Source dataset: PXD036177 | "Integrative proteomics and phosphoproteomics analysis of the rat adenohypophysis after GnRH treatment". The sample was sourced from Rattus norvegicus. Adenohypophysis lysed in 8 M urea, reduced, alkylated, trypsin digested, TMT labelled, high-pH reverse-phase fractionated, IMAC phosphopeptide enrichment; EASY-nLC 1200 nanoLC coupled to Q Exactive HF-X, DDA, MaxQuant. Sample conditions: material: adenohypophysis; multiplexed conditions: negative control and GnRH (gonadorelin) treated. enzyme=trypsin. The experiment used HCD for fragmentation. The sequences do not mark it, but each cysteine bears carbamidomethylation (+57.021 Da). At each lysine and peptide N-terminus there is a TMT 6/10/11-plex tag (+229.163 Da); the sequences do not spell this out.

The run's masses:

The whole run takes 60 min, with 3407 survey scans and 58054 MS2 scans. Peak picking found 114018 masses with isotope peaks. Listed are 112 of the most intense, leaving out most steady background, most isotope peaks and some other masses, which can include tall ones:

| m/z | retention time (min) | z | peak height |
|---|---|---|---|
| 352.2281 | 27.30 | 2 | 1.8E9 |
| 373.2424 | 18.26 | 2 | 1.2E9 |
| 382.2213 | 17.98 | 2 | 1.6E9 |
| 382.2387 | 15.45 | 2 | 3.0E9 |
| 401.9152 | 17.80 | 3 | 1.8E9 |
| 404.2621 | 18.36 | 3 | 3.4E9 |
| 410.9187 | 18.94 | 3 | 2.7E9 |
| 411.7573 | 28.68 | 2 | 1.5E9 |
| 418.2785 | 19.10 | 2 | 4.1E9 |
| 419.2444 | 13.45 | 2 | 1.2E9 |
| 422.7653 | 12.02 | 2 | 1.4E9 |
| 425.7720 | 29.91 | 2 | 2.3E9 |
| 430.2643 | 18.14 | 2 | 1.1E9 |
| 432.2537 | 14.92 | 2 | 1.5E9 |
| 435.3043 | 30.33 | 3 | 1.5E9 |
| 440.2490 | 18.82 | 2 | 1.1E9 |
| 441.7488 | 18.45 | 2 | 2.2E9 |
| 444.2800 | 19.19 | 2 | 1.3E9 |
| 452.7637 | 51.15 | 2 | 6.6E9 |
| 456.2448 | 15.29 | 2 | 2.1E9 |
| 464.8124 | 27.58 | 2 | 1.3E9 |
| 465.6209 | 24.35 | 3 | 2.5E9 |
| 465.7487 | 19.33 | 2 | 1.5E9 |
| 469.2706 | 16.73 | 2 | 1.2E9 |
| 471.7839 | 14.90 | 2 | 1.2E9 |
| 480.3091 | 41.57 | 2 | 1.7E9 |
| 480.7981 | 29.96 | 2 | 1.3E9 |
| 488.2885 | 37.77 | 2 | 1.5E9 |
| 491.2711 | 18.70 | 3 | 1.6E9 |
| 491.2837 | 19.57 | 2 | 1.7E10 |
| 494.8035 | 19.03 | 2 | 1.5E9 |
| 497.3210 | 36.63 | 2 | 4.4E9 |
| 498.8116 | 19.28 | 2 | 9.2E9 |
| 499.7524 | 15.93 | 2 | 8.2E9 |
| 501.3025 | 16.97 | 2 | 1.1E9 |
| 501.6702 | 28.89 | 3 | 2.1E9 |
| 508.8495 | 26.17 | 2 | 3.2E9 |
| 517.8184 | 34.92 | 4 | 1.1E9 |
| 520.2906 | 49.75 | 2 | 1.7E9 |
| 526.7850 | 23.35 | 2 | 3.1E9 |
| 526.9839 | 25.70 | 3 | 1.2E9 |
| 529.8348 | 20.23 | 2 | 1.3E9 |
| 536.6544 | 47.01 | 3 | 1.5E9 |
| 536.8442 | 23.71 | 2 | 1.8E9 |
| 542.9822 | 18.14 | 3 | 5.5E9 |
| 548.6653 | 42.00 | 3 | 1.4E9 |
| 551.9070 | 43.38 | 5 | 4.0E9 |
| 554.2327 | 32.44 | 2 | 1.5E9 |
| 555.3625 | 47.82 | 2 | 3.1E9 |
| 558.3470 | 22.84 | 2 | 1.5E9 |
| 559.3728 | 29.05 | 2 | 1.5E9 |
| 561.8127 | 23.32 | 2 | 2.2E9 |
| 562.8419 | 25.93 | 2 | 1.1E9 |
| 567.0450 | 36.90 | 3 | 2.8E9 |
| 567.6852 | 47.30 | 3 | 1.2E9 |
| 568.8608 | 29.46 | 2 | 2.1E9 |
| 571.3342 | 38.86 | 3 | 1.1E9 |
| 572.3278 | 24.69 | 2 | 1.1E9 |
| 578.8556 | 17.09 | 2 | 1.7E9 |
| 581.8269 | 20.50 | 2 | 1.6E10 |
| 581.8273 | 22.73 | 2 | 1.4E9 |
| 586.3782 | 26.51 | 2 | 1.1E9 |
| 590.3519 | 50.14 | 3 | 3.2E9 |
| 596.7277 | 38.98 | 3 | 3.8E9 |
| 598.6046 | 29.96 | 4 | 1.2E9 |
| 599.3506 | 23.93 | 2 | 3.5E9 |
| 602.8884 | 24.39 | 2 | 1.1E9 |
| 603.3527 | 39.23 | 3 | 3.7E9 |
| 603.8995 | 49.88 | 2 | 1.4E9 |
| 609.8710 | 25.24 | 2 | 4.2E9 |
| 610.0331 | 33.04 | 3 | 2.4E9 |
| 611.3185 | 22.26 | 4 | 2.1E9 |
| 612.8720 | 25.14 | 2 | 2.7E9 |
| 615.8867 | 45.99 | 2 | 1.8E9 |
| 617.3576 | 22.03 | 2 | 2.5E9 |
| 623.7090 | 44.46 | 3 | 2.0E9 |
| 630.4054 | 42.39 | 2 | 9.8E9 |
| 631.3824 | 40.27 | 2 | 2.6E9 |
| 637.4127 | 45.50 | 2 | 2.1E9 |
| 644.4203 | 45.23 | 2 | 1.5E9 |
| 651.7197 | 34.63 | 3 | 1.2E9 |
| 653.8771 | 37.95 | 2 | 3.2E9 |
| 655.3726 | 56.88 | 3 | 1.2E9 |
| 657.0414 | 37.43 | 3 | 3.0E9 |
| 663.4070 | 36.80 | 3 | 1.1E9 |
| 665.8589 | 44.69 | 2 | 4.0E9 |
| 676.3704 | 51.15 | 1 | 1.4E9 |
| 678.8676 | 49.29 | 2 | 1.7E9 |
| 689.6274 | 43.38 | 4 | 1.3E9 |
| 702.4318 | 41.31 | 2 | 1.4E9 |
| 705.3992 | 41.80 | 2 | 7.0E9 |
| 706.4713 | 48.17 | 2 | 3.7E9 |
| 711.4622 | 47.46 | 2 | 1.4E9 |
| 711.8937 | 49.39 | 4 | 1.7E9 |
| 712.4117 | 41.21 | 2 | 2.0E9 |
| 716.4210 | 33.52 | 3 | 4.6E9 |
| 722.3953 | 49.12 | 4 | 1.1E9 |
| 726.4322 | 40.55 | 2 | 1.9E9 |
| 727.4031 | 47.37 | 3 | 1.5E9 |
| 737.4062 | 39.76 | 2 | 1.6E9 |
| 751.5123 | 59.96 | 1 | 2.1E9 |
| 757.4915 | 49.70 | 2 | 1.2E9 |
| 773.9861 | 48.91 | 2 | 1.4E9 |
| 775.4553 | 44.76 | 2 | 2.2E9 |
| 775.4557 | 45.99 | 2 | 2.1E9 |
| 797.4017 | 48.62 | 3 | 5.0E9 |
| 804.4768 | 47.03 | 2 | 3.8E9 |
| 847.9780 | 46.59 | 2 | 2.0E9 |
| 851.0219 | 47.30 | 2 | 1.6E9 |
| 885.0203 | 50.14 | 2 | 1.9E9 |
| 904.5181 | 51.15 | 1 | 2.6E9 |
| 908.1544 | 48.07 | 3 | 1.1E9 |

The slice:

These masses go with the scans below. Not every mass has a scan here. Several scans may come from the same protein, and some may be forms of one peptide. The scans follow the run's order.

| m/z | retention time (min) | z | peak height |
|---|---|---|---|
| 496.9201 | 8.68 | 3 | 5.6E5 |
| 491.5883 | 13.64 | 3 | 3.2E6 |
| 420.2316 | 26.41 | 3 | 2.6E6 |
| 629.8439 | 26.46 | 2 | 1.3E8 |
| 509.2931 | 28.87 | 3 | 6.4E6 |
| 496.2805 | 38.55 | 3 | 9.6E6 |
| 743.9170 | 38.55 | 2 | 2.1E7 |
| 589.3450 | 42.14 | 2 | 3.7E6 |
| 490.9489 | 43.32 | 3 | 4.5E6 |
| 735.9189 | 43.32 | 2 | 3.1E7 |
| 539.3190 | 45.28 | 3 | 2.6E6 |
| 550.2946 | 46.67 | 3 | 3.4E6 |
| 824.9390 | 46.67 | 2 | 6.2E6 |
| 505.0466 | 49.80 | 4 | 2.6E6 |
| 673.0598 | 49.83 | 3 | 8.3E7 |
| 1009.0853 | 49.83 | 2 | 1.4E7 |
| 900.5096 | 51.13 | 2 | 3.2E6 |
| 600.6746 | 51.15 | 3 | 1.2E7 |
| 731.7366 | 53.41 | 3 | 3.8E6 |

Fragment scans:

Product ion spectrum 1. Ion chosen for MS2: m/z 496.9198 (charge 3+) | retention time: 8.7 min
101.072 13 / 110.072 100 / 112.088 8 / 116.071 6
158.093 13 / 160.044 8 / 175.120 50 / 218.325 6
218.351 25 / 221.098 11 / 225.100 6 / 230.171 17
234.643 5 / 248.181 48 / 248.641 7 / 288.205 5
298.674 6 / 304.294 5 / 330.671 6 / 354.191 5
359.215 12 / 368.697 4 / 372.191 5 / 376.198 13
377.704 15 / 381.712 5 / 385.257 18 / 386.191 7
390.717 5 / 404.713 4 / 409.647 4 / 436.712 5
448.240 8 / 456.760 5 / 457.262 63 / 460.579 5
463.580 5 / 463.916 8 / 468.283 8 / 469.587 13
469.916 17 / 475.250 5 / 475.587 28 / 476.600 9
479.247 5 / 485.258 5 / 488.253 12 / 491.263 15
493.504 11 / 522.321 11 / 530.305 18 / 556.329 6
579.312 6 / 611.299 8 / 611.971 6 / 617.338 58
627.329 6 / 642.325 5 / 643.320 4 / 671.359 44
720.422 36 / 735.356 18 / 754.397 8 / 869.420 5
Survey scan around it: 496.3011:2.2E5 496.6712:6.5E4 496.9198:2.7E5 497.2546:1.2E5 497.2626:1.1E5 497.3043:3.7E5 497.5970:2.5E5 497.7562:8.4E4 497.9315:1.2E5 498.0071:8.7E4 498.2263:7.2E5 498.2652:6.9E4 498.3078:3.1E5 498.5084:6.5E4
Marked peaks: 175.120 y1 +R, 288.205 y2 +L, 530.305 y4 +NQ, 617.338 y5 +S, 754.397 y6 +H, 377.704 y6++, 869.420 y7 +D, 448.240 b2 +M[+15.9949]A, 735.356 b5 +ATD, 436.712 b6++ +H, 158.093 y1-NH3, 368.697 y6-H2O++, 556.329 b4-CH4SO, 671.359 b5-CH4SO, 475.587 parent-CH4SO+++, 101.072 imm(Q), 110.072 imm(H), 112.088 imm(R-NH3), 230.171 tag ion
ID: M[+15.9949]AATDHSNQLR
Assignment confidence: 0.99
Protein: HEAT repeat containing 5B (Heatr5b, A0ABK0LGW6)

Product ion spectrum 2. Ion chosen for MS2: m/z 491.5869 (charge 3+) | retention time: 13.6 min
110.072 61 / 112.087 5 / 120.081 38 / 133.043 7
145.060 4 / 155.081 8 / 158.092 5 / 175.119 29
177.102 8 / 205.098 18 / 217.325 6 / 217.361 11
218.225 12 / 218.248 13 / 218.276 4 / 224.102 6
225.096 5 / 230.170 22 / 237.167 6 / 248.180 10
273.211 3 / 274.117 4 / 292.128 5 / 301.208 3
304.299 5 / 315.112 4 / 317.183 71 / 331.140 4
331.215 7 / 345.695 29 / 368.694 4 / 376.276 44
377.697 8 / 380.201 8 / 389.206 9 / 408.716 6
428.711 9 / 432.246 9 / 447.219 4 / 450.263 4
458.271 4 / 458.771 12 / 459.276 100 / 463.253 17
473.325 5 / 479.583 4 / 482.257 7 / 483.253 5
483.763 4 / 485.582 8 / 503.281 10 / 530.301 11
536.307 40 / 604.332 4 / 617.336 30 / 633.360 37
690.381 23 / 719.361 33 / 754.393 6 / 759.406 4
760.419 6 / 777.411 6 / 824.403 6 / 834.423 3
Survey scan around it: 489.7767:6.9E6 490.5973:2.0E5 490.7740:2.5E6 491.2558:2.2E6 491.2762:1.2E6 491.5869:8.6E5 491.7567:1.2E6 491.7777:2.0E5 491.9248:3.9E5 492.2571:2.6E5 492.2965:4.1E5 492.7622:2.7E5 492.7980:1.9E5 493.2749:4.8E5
Relative to scan 1, this peptide measures about 16.00 Da lighter. Recurring here: scan 1's y1, y4, y5, y6 and y6++. Moved by the same mass, divided by the ion's charge: scan 1's b2 to 432.246, b5 to 719.361, b6++ to 428.711.
Marked peaks: 175.119 y1 +R, 530.301 y4 +NQL, 617.336 y5 +S, 754.393 y6 +H, 377.697 y6++, 432.246 b2 +MA, 503.281 b3 +A, 604.332 b4 +T, 719.361 b5 +D, 428.711 b6++ +H, 158.092 y1-NH3, 368.694 y6-H2O++, 485.582 parent-H2O+++, 110.072 imm(H), 112.087 imm(R-NH3), 230.170 tag ion
ID: MAATDHSNQLR
Assignment confidence: 0.99
Protein: HEAT repeat containing 5B (Heatr5b, A0ABK0LGW6)

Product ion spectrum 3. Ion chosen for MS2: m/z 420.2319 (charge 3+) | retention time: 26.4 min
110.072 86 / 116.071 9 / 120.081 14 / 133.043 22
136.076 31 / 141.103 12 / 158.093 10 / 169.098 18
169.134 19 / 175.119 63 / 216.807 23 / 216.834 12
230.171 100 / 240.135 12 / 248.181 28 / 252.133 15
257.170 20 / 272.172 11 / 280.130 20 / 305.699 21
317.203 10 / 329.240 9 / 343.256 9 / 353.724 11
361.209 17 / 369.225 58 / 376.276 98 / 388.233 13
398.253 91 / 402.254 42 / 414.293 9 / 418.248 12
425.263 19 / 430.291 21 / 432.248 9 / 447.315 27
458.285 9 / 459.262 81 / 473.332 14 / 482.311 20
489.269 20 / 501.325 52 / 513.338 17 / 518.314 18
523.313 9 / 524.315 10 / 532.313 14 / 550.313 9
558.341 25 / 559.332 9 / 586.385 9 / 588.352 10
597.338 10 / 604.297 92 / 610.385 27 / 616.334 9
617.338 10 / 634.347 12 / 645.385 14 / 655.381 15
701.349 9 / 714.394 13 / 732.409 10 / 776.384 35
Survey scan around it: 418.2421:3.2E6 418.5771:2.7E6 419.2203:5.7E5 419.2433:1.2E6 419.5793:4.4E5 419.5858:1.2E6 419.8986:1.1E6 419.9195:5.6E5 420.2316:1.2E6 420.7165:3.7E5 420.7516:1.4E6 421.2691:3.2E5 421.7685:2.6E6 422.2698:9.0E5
Marked peaks: 175.119 y1 +R, 388.233 y3 +NV, 459.262 y4 +A, 558.341 y5 +V, 655.381 y6 +P, 361.209 b1 +M, 432.248 b2 +A, 489.269 b3 +G, 604.297 b4 +D, 701.349 b5 +P, 158.093 y1-NH3, 230.171 tag ion
ID: MAGDPVANVR
Assignment confidence: 0.99
Protein: Protein phosphatase 2 scaffold subunit A alpha (Ppp2r1a, A0ABK0M661)

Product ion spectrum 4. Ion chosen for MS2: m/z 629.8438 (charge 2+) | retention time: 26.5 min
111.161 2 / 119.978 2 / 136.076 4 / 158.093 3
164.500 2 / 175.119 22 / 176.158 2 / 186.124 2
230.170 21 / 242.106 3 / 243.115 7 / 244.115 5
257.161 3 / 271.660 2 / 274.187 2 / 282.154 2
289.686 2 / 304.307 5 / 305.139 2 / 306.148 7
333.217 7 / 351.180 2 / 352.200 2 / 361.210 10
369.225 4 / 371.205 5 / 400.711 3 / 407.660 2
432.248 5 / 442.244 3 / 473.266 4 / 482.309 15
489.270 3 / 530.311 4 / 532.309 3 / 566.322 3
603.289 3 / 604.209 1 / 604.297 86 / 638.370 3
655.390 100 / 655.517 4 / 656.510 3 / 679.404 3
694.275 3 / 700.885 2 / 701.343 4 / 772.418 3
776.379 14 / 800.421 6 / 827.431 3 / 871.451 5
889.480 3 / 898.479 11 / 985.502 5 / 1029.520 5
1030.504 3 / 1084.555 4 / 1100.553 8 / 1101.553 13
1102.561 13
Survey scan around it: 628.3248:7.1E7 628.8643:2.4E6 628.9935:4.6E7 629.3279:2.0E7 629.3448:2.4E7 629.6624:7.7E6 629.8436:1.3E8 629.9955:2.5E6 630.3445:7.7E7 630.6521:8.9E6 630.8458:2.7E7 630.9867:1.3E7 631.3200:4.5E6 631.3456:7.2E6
Same neutral mass as scan 3, in a different charge state and at about the same time. Recurring here: that scan's b1, b2, b3, b4, b5, y1 and y6.
Marked peaks: 175.119 y1 +R, 274.187 y2 +V, 655.390 y6, 827.431 y8 +GD, 898.479 y9 +A, 361.210 b1 +M, 432.248 b2 +A, 489.270 b3 +G, 604.297 b4 +D, 701.343 b5 +P, 800.421 b6 +V, 871.451 b7 +A, 985.502 b8 +N, 1084.555 b9 +V, 158.093 y1-NH3, 257.161 y2-NH3, 371.205 y3-NH3, 442.244 y4-NH3, 638.370 y6-NH3, 333.217 a1, 772.418 a6, 230.170 tag ion
ID: MAGDPVANVR
Assignment confidence: 0.99
Protein: Protein phosphatase 2 scaffold subunit A alpha (Ppp2r1a, A0ABK0M661)

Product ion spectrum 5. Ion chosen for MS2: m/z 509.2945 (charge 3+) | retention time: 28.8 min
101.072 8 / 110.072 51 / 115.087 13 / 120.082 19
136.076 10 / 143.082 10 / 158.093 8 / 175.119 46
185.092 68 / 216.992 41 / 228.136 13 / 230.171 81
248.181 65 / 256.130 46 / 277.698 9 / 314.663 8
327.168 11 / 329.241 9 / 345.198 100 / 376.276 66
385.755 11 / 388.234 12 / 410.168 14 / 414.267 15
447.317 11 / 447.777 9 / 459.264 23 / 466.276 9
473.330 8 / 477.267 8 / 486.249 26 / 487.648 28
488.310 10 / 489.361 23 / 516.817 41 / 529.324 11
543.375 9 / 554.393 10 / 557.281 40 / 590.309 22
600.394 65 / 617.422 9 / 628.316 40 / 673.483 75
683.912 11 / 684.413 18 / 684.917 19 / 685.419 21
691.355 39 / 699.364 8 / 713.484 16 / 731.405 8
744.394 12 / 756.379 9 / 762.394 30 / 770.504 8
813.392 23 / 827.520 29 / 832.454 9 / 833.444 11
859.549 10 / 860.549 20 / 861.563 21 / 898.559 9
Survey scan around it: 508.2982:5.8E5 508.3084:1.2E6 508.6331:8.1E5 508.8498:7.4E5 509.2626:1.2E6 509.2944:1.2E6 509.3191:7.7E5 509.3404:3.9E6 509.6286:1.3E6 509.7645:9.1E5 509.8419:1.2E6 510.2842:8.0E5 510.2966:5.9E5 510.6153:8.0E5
Marked peaks: 175.119 y1 +R, 486.249 y4 +SSH, 557.281 y5 +A, 628.316 y6 +A, 314.663 y6++, 699.364 y7 +A, 756.379 y8 +G, 813.392 y9 +G, 329.241 b1 +V, 543.375 b3 +LT, 600.394 b4 +G, 713.484 b5 +L, 770.504 b6 +G, 827.520 b7 +G, 898.559 b8 +A, 158.093 y1-NH3, 590.309 y13-H2O++, 228.136 internal GLG, 110.072 imm(H), 230.171 tag ion
ID: VLTGLGGAAASSHR
Assignment confidence: 0.99
Protein: HEAT repeat containing 5B (Heatr5b, A0ABK0LGW6)

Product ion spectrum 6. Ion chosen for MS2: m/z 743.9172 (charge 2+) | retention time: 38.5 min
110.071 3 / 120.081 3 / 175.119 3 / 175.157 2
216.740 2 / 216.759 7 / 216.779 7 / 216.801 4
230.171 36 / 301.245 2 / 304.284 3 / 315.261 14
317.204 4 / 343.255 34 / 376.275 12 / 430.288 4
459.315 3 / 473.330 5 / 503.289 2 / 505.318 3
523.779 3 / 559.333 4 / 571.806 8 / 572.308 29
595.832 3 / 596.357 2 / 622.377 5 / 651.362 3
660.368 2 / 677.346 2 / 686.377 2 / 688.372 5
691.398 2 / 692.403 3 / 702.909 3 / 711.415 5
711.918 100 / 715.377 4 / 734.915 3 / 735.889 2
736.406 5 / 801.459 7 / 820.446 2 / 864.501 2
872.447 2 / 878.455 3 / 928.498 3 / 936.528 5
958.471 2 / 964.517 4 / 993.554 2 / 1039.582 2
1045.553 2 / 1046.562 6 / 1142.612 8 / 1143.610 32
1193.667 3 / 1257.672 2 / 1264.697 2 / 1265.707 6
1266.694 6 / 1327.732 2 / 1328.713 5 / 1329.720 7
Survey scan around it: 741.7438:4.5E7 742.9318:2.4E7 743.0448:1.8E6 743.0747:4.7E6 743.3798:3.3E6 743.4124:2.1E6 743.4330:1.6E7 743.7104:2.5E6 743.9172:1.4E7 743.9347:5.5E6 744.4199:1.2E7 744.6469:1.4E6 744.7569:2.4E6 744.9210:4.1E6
Marked peaks: 376.275 y1 +K, 686.377 y3 +YM[+15.9949], 928.498 y5 +EI, 317.204 b1 +S, 430.288 b2 +L, 559.333 b3 +E, 688.372 b4 +E, 801.459 b5 +I, 964.517 b6 +Y, 459.315 y2-CH4SO, 622.377 y3-CH4SO, 864.501 y5-CH4SO, 993.554 y6-CH4SO, 936.528 a6, 711.918 parent-CH4SO++, 734.915 parent-H2O++, 230.171 tag ion
ID: SLEEIYM[+15.9949]K
Assignment confidence: 0.90
Protein: Protein IMPACT (Impact, Q5GFD9)
Looks chimeric with: LPPQEWEK [z=2] - 505.318 y2, 691.398 y3, 820.446 y4, 1045.553 y6, 1142.612 y7

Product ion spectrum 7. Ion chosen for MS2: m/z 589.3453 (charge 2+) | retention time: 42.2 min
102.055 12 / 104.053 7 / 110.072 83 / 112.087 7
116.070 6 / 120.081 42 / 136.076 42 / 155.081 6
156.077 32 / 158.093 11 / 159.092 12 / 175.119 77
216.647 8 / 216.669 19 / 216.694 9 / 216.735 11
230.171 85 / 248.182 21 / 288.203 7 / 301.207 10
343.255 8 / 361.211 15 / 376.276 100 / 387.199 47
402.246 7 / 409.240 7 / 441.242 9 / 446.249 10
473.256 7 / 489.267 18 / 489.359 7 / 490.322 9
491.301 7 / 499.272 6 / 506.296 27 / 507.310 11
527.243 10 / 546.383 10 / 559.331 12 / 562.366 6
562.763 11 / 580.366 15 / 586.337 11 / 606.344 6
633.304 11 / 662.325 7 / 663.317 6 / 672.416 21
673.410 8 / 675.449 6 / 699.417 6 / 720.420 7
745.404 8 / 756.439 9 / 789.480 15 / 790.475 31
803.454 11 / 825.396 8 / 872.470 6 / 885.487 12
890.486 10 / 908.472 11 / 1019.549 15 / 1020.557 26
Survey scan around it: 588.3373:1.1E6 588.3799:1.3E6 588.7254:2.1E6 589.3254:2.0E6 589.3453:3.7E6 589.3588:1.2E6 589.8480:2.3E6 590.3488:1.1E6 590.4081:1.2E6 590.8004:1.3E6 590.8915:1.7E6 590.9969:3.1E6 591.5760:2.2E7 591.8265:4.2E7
Marked peaks: 175.119 y1 +R, 288.203 y2 +L, 446.249 b2 +SE, 559.331 b3 +I, 672.416 b4 +L, 803.454 b5 +M, 890.486 b6 +S, 158.093 y1-NH3, 872.470 b6-H2O, 102.055 imm(E), 104.053 imm(M), 112.087 imm(R-NH3), 230.171 tag ion
ID: SEILMSLR
Assignment confidence: 0.99
Protein: HEAT repeat containing 5B (Heatr5b, A0ABK0LGW6)

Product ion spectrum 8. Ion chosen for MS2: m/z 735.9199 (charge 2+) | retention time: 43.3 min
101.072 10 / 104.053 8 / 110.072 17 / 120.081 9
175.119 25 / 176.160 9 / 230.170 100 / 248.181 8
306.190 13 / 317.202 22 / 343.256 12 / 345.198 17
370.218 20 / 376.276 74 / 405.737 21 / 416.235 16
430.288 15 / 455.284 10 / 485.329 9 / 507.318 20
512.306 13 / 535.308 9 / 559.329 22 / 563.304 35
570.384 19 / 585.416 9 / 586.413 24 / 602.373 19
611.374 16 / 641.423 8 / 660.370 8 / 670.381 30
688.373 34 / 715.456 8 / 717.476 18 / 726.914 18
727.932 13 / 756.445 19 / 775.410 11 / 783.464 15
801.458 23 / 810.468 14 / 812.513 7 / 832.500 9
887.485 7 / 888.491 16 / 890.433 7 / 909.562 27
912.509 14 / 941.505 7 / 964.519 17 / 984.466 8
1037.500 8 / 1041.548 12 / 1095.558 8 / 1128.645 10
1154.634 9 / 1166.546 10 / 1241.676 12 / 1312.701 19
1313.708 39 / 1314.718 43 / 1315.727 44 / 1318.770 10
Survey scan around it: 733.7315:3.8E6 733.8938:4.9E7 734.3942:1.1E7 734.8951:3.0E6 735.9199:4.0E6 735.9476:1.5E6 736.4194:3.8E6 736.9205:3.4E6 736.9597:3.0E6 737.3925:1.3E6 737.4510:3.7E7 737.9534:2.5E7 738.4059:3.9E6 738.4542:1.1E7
Against scan 6, the neutral mass is about 15.99 Da lighter. The peaks in common include scan 6's b1, b2, b3, b4, b5, b6 and y1. Moved by the same mass: scan 6's y3 to 670.381, y5 to 912.509.
Marked peaks: 376.276 y1 +K, 507.318 y2 +M, 670.381 y3 +Y, 783.464 y4 +I, 912.509 y5 +E, 1041.548 y6 +E, 1154.634 y7 +L, 317.202 b1 +S, 430.288 b2 +L, 559.329 b3 +E, 688.373 b4 +E, 801.458 b5 +I, 964.519 b6 +Y, 1095.558 b7 +M, 726.914 parent-H2O++, 104.053 imm(M), 230.170 tag ion
ID: SLEEIYMK
Assignment confidence: 0.99
Protein: Protein IMPACT (Impact, Q5GFD9)
Looks chimeric with: DAFPPLPEK [z=2] - 416.235 b2, 563.304 b3, 602.373 y3, 715.456 y4, 812.513 y5, 909.562 y6

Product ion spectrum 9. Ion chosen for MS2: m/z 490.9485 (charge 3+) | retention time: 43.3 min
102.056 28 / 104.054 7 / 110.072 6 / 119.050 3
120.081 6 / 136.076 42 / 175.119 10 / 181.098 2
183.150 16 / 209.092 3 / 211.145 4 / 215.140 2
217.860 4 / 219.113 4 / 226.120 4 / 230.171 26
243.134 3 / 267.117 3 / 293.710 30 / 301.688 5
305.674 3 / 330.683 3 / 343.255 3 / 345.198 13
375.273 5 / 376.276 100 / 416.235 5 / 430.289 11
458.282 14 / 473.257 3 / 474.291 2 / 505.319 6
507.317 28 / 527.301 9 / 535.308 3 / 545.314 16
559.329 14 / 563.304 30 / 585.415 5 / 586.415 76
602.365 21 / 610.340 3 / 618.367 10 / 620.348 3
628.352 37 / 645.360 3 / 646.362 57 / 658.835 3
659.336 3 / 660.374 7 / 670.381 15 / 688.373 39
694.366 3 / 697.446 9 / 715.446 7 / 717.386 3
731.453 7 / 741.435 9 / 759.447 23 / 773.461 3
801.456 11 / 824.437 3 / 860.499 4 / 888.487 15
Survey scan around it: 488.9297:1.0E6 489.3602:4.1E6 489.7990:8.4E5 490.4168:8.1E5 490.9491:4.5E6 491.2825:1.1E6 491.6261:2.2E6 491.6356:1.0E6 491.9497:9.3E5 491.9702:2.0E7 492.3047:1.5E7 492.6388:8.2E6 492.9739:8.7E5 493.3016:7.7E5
The same neutral mass as scan 8, in a different charge state and at about the same time. The peaks in common include that scan's b2, b3, b4, b5, y1, y2 and y3.
Marked peaks: 376.276 y1 +K, 507.317 y2 +M, 670.381 y3 +Y, 430.289 b2 +SL, 559.329 b3 +E, 688.373 b4 +E, 801.456 b5 +I, 660.374 a4, 773.461 a5, 102.056 imm(E), 104.054 imm(M), 136.076 imm(Y), 230.171 tag ion
ID: SLEEIYMK
Assignment confidence: 0.99
Protein: Protein IMPACT (Impact, Q5GFD9)

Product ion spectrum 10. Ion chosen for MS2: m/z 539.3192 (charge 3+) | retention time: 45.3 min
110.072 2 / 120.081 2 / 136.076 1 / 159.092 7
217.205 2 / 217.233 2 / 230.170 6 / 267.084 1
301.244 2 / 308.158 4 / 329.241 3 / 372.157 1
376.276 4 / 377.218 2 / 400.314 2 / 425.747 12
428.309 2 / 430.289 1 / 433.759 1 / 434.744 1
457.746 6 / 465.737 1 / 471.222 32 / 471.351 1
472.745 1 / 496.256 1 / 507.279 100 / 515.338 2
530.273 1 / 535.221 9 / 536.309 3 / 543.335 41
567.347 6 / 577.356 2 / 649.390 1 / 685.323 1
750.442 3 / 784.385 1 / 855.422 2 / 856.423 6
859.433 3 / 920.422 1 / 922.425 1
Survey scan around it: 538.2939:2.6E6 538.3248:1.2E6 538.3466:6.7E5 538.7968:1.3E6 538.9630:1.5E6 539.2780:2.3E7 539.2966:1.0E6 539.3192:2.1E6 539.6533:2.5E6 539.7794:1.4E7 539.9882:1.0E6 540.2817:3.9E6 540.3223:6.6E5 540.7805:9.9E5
Marked peaks: 376.276 y1 +K, 536.309 y2 +C, 649.390 y3 +L, 750.442 y4 +T, 430.289 b2 +LS, 567.347 b3 +H, 377.218 b4++ +W, 433.759 b5++ +L, 110.072 imm(H), 159.092 imm(W), 230.170 tag ion
ID: LSHWLTLCK
Assignment confidence: 0.90
Protein: HEAT repeat containing 5B (Heatr5b, A0ABK0LGW6)

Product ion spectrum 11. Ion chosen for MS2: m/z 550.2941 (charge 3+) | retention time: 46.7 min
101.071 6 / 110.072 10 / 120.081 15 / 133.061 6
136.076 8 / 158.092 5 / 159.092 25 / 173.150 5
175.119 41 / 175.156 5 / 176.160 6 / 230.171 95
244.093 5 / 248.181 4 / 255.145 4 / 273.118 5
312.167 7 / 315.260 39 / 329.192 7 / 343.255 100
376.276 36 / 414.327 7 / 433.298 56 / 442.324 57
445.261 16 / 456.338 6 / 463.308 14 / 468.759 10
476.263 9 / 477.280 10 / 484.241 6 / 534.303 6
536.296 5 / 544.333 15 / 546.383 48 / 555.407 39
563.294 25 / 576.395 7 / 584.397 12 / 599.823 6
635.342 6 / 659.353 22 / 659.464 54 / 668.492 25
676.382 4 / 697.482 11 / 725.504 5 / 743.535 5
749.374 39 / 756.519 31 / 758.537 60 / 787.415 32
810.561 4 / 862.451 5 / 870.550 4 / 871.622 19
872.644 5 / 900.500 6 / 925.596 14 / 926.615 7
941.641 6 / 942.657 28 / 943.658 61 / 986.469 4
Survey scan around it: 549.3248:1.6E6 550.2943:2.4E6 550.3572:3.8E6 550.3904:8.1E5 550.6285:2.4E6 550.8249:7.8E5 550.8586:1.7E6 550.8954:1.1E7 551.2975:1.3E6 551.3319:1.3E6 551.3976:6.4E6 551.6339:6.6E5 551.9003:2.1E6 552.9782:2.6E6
Marked peaks: 175.119 y1 +R, 329.192 y3 +GP, 476.263 y4 +F, 563.294 y5 +S, 749.374 y6 +W, 862.451 y7 +I, 445.261 b2 +NT, 544.333 b3 +V, 659.353 b4 +D, 787.415 b5 +Q, 900.500 b6 +I, 158.092 y1-NH3, 255.145 y2-NH3, 312.167 y3-NH3, 101.071 imm(Q), 120.081 imm(F), 159.092 imm(W), 230.171 tag ion
ID: NTVDQIWSFGPR
Assignment confidence: 0.99
Protein: Elongation factor-like GTPase 1 (Efl1, A6JCK4)

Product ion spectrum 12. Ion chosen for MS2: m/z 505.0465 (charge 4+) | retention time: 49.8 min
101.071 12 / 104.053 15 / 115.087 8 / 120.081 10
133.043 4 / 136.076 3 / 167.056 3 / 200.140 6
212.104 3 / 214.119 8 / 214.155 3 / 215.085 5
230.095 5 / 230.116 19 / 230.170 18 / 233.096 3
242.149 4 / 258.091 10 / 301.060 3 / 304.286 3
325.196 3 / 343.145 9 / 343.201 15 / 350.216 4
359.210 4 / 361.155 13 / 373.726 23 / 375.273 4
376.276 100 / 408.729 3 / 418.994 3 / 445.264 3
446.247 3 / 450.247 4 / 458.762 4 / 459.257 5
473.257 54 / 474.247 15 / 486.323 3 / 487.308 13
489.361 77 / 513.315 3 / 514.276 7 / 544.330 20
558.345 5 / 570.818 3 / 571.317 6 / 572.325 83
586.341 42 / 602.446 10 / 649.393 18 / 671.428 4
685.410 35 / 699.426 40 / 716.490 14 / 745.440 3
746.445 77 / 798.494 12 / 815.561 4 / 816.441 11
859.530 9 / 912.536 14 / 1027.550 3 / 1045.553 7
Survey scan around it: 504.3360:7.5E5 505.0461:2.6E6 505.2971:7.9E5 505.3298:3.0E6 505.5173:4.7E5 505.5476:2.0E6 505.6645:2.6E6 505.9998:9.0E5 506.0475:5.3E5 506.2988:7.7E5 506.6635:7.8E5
Marked peaks: 376.276 y1 +K, 489.361 y2 +I, 649.393 y3 +C, 325.196 y3++, 746.445 y4 +P, 373.726 y4++, 859.530 y5 +L, 359.210 b1 +E, 473.257 b2 +N, 572.325 b3 +V, 685.410 b4 +I, 1045.553 b7 +MTQ, 1027.550 b7-H2O, 445.264 a2, 544.330 a3, 214.119 internal NV, 214.155 internal QI-CO, 215.085 internal MT-H2O, 230.095 internal PC-CO, 233.096 internal MT, 242.149 internal QI, 258.091 internal PC, 343.145 internal MTQ-H2O, 343.201 internal TQI, 361.155 internal MTQ, 101.071 imm(Q), 104.053 imm(M), 133.043 imm(C(cam)), 230.170 tag ion
ID: ENVIMTQILPCIK
Assignment confidence: 0.99
Protein: Protein phosphatase 2 scaffold subunit A alpha (Ppp2r1a, A0ABK0M661)
Looks chimeric with: DQLIVNLLK [z=3] - 586.341 b3, 602.446 y3, 699.426 b4, 716.490 y4, 798.494 b5, 815.561 y5, 912.536 b6

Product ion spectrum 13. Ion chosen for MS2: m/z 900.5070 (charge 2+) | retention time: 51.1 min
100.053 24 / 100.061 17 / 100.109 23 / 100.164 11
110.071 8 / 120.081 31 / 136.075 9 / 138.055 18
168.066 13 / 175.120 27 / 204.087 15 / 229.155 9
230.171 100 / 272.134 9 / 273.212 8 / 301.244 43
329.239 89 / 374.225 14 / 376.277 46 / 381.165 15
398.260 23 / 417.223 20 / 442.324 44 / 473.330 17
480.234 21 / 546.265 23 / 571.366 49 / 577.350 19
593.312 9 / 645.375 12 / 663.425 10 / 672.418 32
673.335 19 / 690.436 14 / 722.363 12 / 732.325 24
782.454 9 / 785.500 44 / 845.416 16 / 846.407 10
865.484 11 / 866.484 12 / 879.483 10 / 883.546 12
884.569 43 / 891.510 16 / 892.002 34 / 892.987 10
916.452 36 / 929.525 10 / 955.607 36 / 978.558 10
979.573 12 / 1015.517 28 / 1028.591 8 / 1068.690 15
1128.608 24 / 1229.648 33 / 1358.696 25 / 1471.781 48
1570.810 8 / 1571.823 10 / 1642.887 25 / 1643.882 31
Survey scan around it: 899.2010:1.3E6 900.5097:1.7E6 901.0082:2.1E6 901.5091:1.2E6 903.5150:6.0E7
Marked peaks: 175.120 y1 +R, 417.223 y3 +QN, 546.265 y4 +E, 732.325 y6 +GE, 845.416 y7 +L, 916.452 y8 +A, 1015.517 y9 +V, 1128.608 y10 +L, 1229.648 y11 +T, 1358.696 y12 +E, 1471.781 y13 +L, 329.239 b1 +V, 442.324 b2 +L, 571.366 b3 +E, 672.418 b4 +T, 785.500 b5 +L, 884.569 b6 +V, 955.607 b7 +A, 1068.690 b8 +L, 272.134 y2-NH3, 301.244 a1, 891.510 parent-H2O++, 892.002 parent-NH3++, 230.171 tag ion
ID: VLETLVALGEEQNR
Assignment confidence: 0.99
Protein: HEAT repeat containing 5B (Heatr5b, A0ABK0LGW6)

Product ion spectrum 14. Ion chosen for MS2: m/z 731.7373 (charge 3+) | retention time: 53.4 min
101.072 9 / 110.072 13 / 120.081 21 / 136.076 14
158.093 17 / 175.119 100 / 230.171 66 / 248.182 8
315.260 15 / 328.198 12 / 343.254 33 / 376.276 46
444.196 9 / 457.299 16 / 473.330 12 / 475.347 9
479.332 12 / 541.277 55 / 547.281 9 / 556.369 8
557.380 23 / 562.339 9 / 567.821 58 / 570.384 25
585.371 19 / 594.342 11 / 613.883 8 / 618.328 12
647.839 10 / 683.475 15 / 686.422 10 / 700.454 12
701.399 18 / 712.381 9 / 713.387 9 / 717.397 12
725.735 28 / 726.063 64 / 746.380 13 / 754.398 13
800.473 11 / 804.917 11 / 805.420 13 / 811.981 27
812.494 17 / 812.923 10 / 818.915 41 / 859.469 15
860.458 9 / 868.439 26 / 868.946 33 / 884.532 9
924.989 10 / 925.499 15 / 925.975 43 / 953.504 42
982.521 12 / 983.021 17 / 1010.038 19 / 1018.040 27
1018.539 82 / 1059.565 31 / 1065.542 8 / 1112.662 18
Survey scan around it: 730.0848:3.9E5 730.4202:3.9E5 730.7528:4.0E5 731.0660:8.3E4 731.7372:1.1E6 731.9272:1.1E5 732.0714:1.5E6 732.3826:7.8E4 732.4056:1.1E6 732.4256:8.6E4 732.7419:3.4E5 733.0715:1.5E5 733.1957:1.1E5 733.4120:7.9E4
Marked peaks: 175.119 y1 +R, 557.380 y5, 686.422 y6 +E, 800.473 y7 +N, 1059.565 y9 +CV, 868.946 y15++, 925.975 y16++ +N, 343.254 b1 +L, 457.299 b2 +N, 570.384 b3 +I, 683.475 b4 +I, 884.532 b6 +SN, 158.093 y1-NH3, 328.198 y3-NH3, 315.260 a1, 725.735 parent-H2O+++, 726.063 parent-NH3+++, 230.171 tag ion
ID: LNIISNLDCVNEVIGIR with a sodium ion in place of a proton (+21.982 Da); the site is not settled
Assignment confidence: 0.90
Protein: Protein phosphatase 2 scaffold subunit A alpha (Ppp2r1a, A0ABK0M661)

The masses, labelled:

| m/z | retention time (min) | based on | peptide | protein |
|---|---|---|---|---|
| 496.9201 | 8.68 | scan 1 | M[+15.9949]AATDHSNQLR | Heatr5b |
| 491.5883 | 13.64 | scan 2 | MAATDHSNQLR | Heatr5b |
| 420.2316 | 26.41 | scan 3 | MAGDPVANVR | Ppp2r1a |
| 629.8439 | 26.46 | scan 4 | MAGDPVANVR | Ppp2r1a |
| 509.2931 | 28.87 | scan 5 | VLTGLGGAAASSHR | Heatr5b |
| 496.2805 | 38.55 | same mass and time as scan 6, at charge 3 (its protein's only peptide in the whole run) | SLEEIYM[+15.9949]K | Impact (rests on one peptide) |
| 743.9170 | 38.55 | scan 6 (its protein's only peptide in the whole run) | SLEEIYM[+15.9949]K | Impact (rests on one peptide) |
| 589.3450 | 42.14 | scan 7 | SEILMSLR | Heatr5b |
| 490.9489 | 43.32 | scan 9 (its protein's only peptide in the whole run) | SLEEIYMK | Impact (rests on one peptide) |
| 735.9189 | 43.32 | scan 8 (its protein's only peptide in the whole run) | SLEEIYMK | Impact (rests on one peptide) |
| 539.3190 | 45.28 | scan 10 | LSHWLTLCK | Heatr5b |
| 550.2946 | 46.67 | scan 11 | NTVDQIWSFGPR | Efl1 |
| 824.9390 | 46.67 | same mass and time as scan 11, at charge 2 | NTVDQIWSFGPR | Efl1 |
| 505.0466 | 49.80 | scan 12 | ENVIMTQILPCIK | Ppp2r1a |
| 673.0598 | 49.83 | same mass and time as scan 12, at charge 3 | ENVIMTQILPCIK | Ppp2r1a |
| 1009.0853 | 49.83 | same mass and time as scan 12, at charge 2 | ENVIMTQILPCIK | Ppp2r1a |
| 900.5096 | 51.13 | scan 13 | VLETLVALGEEQNR | Heatr5b |
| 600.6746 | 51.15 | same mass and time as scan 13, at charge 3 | VLETLVALGEEQNR | Heatr5b |
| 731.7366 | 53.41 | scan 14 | LNIISNLDCVNEVIGIR, carrying a sodium ion in place of a proton (+21.982 Da) at an undetermined site | Ppp2r1a |

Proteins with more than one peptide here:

- Scans 1, 2, 5, 7, 10 and 13: 5 peptides of HEAT repeat containing 5B (Heatr5b, A0ABK0LGW6). These scans cover residues 162-169, 171-184, 1193-1201, 1309-1319 and 1965-1978 of its 2078 residues.
- Scans 3, 4, 12 and 14: 3 peptides of Protein phosphatase 2 scaffold subunit A alpha (Ppp2r1a, A0ABK0M661). These scans cover residues 319-331, 382-398 and 528-537 of its 593 residues.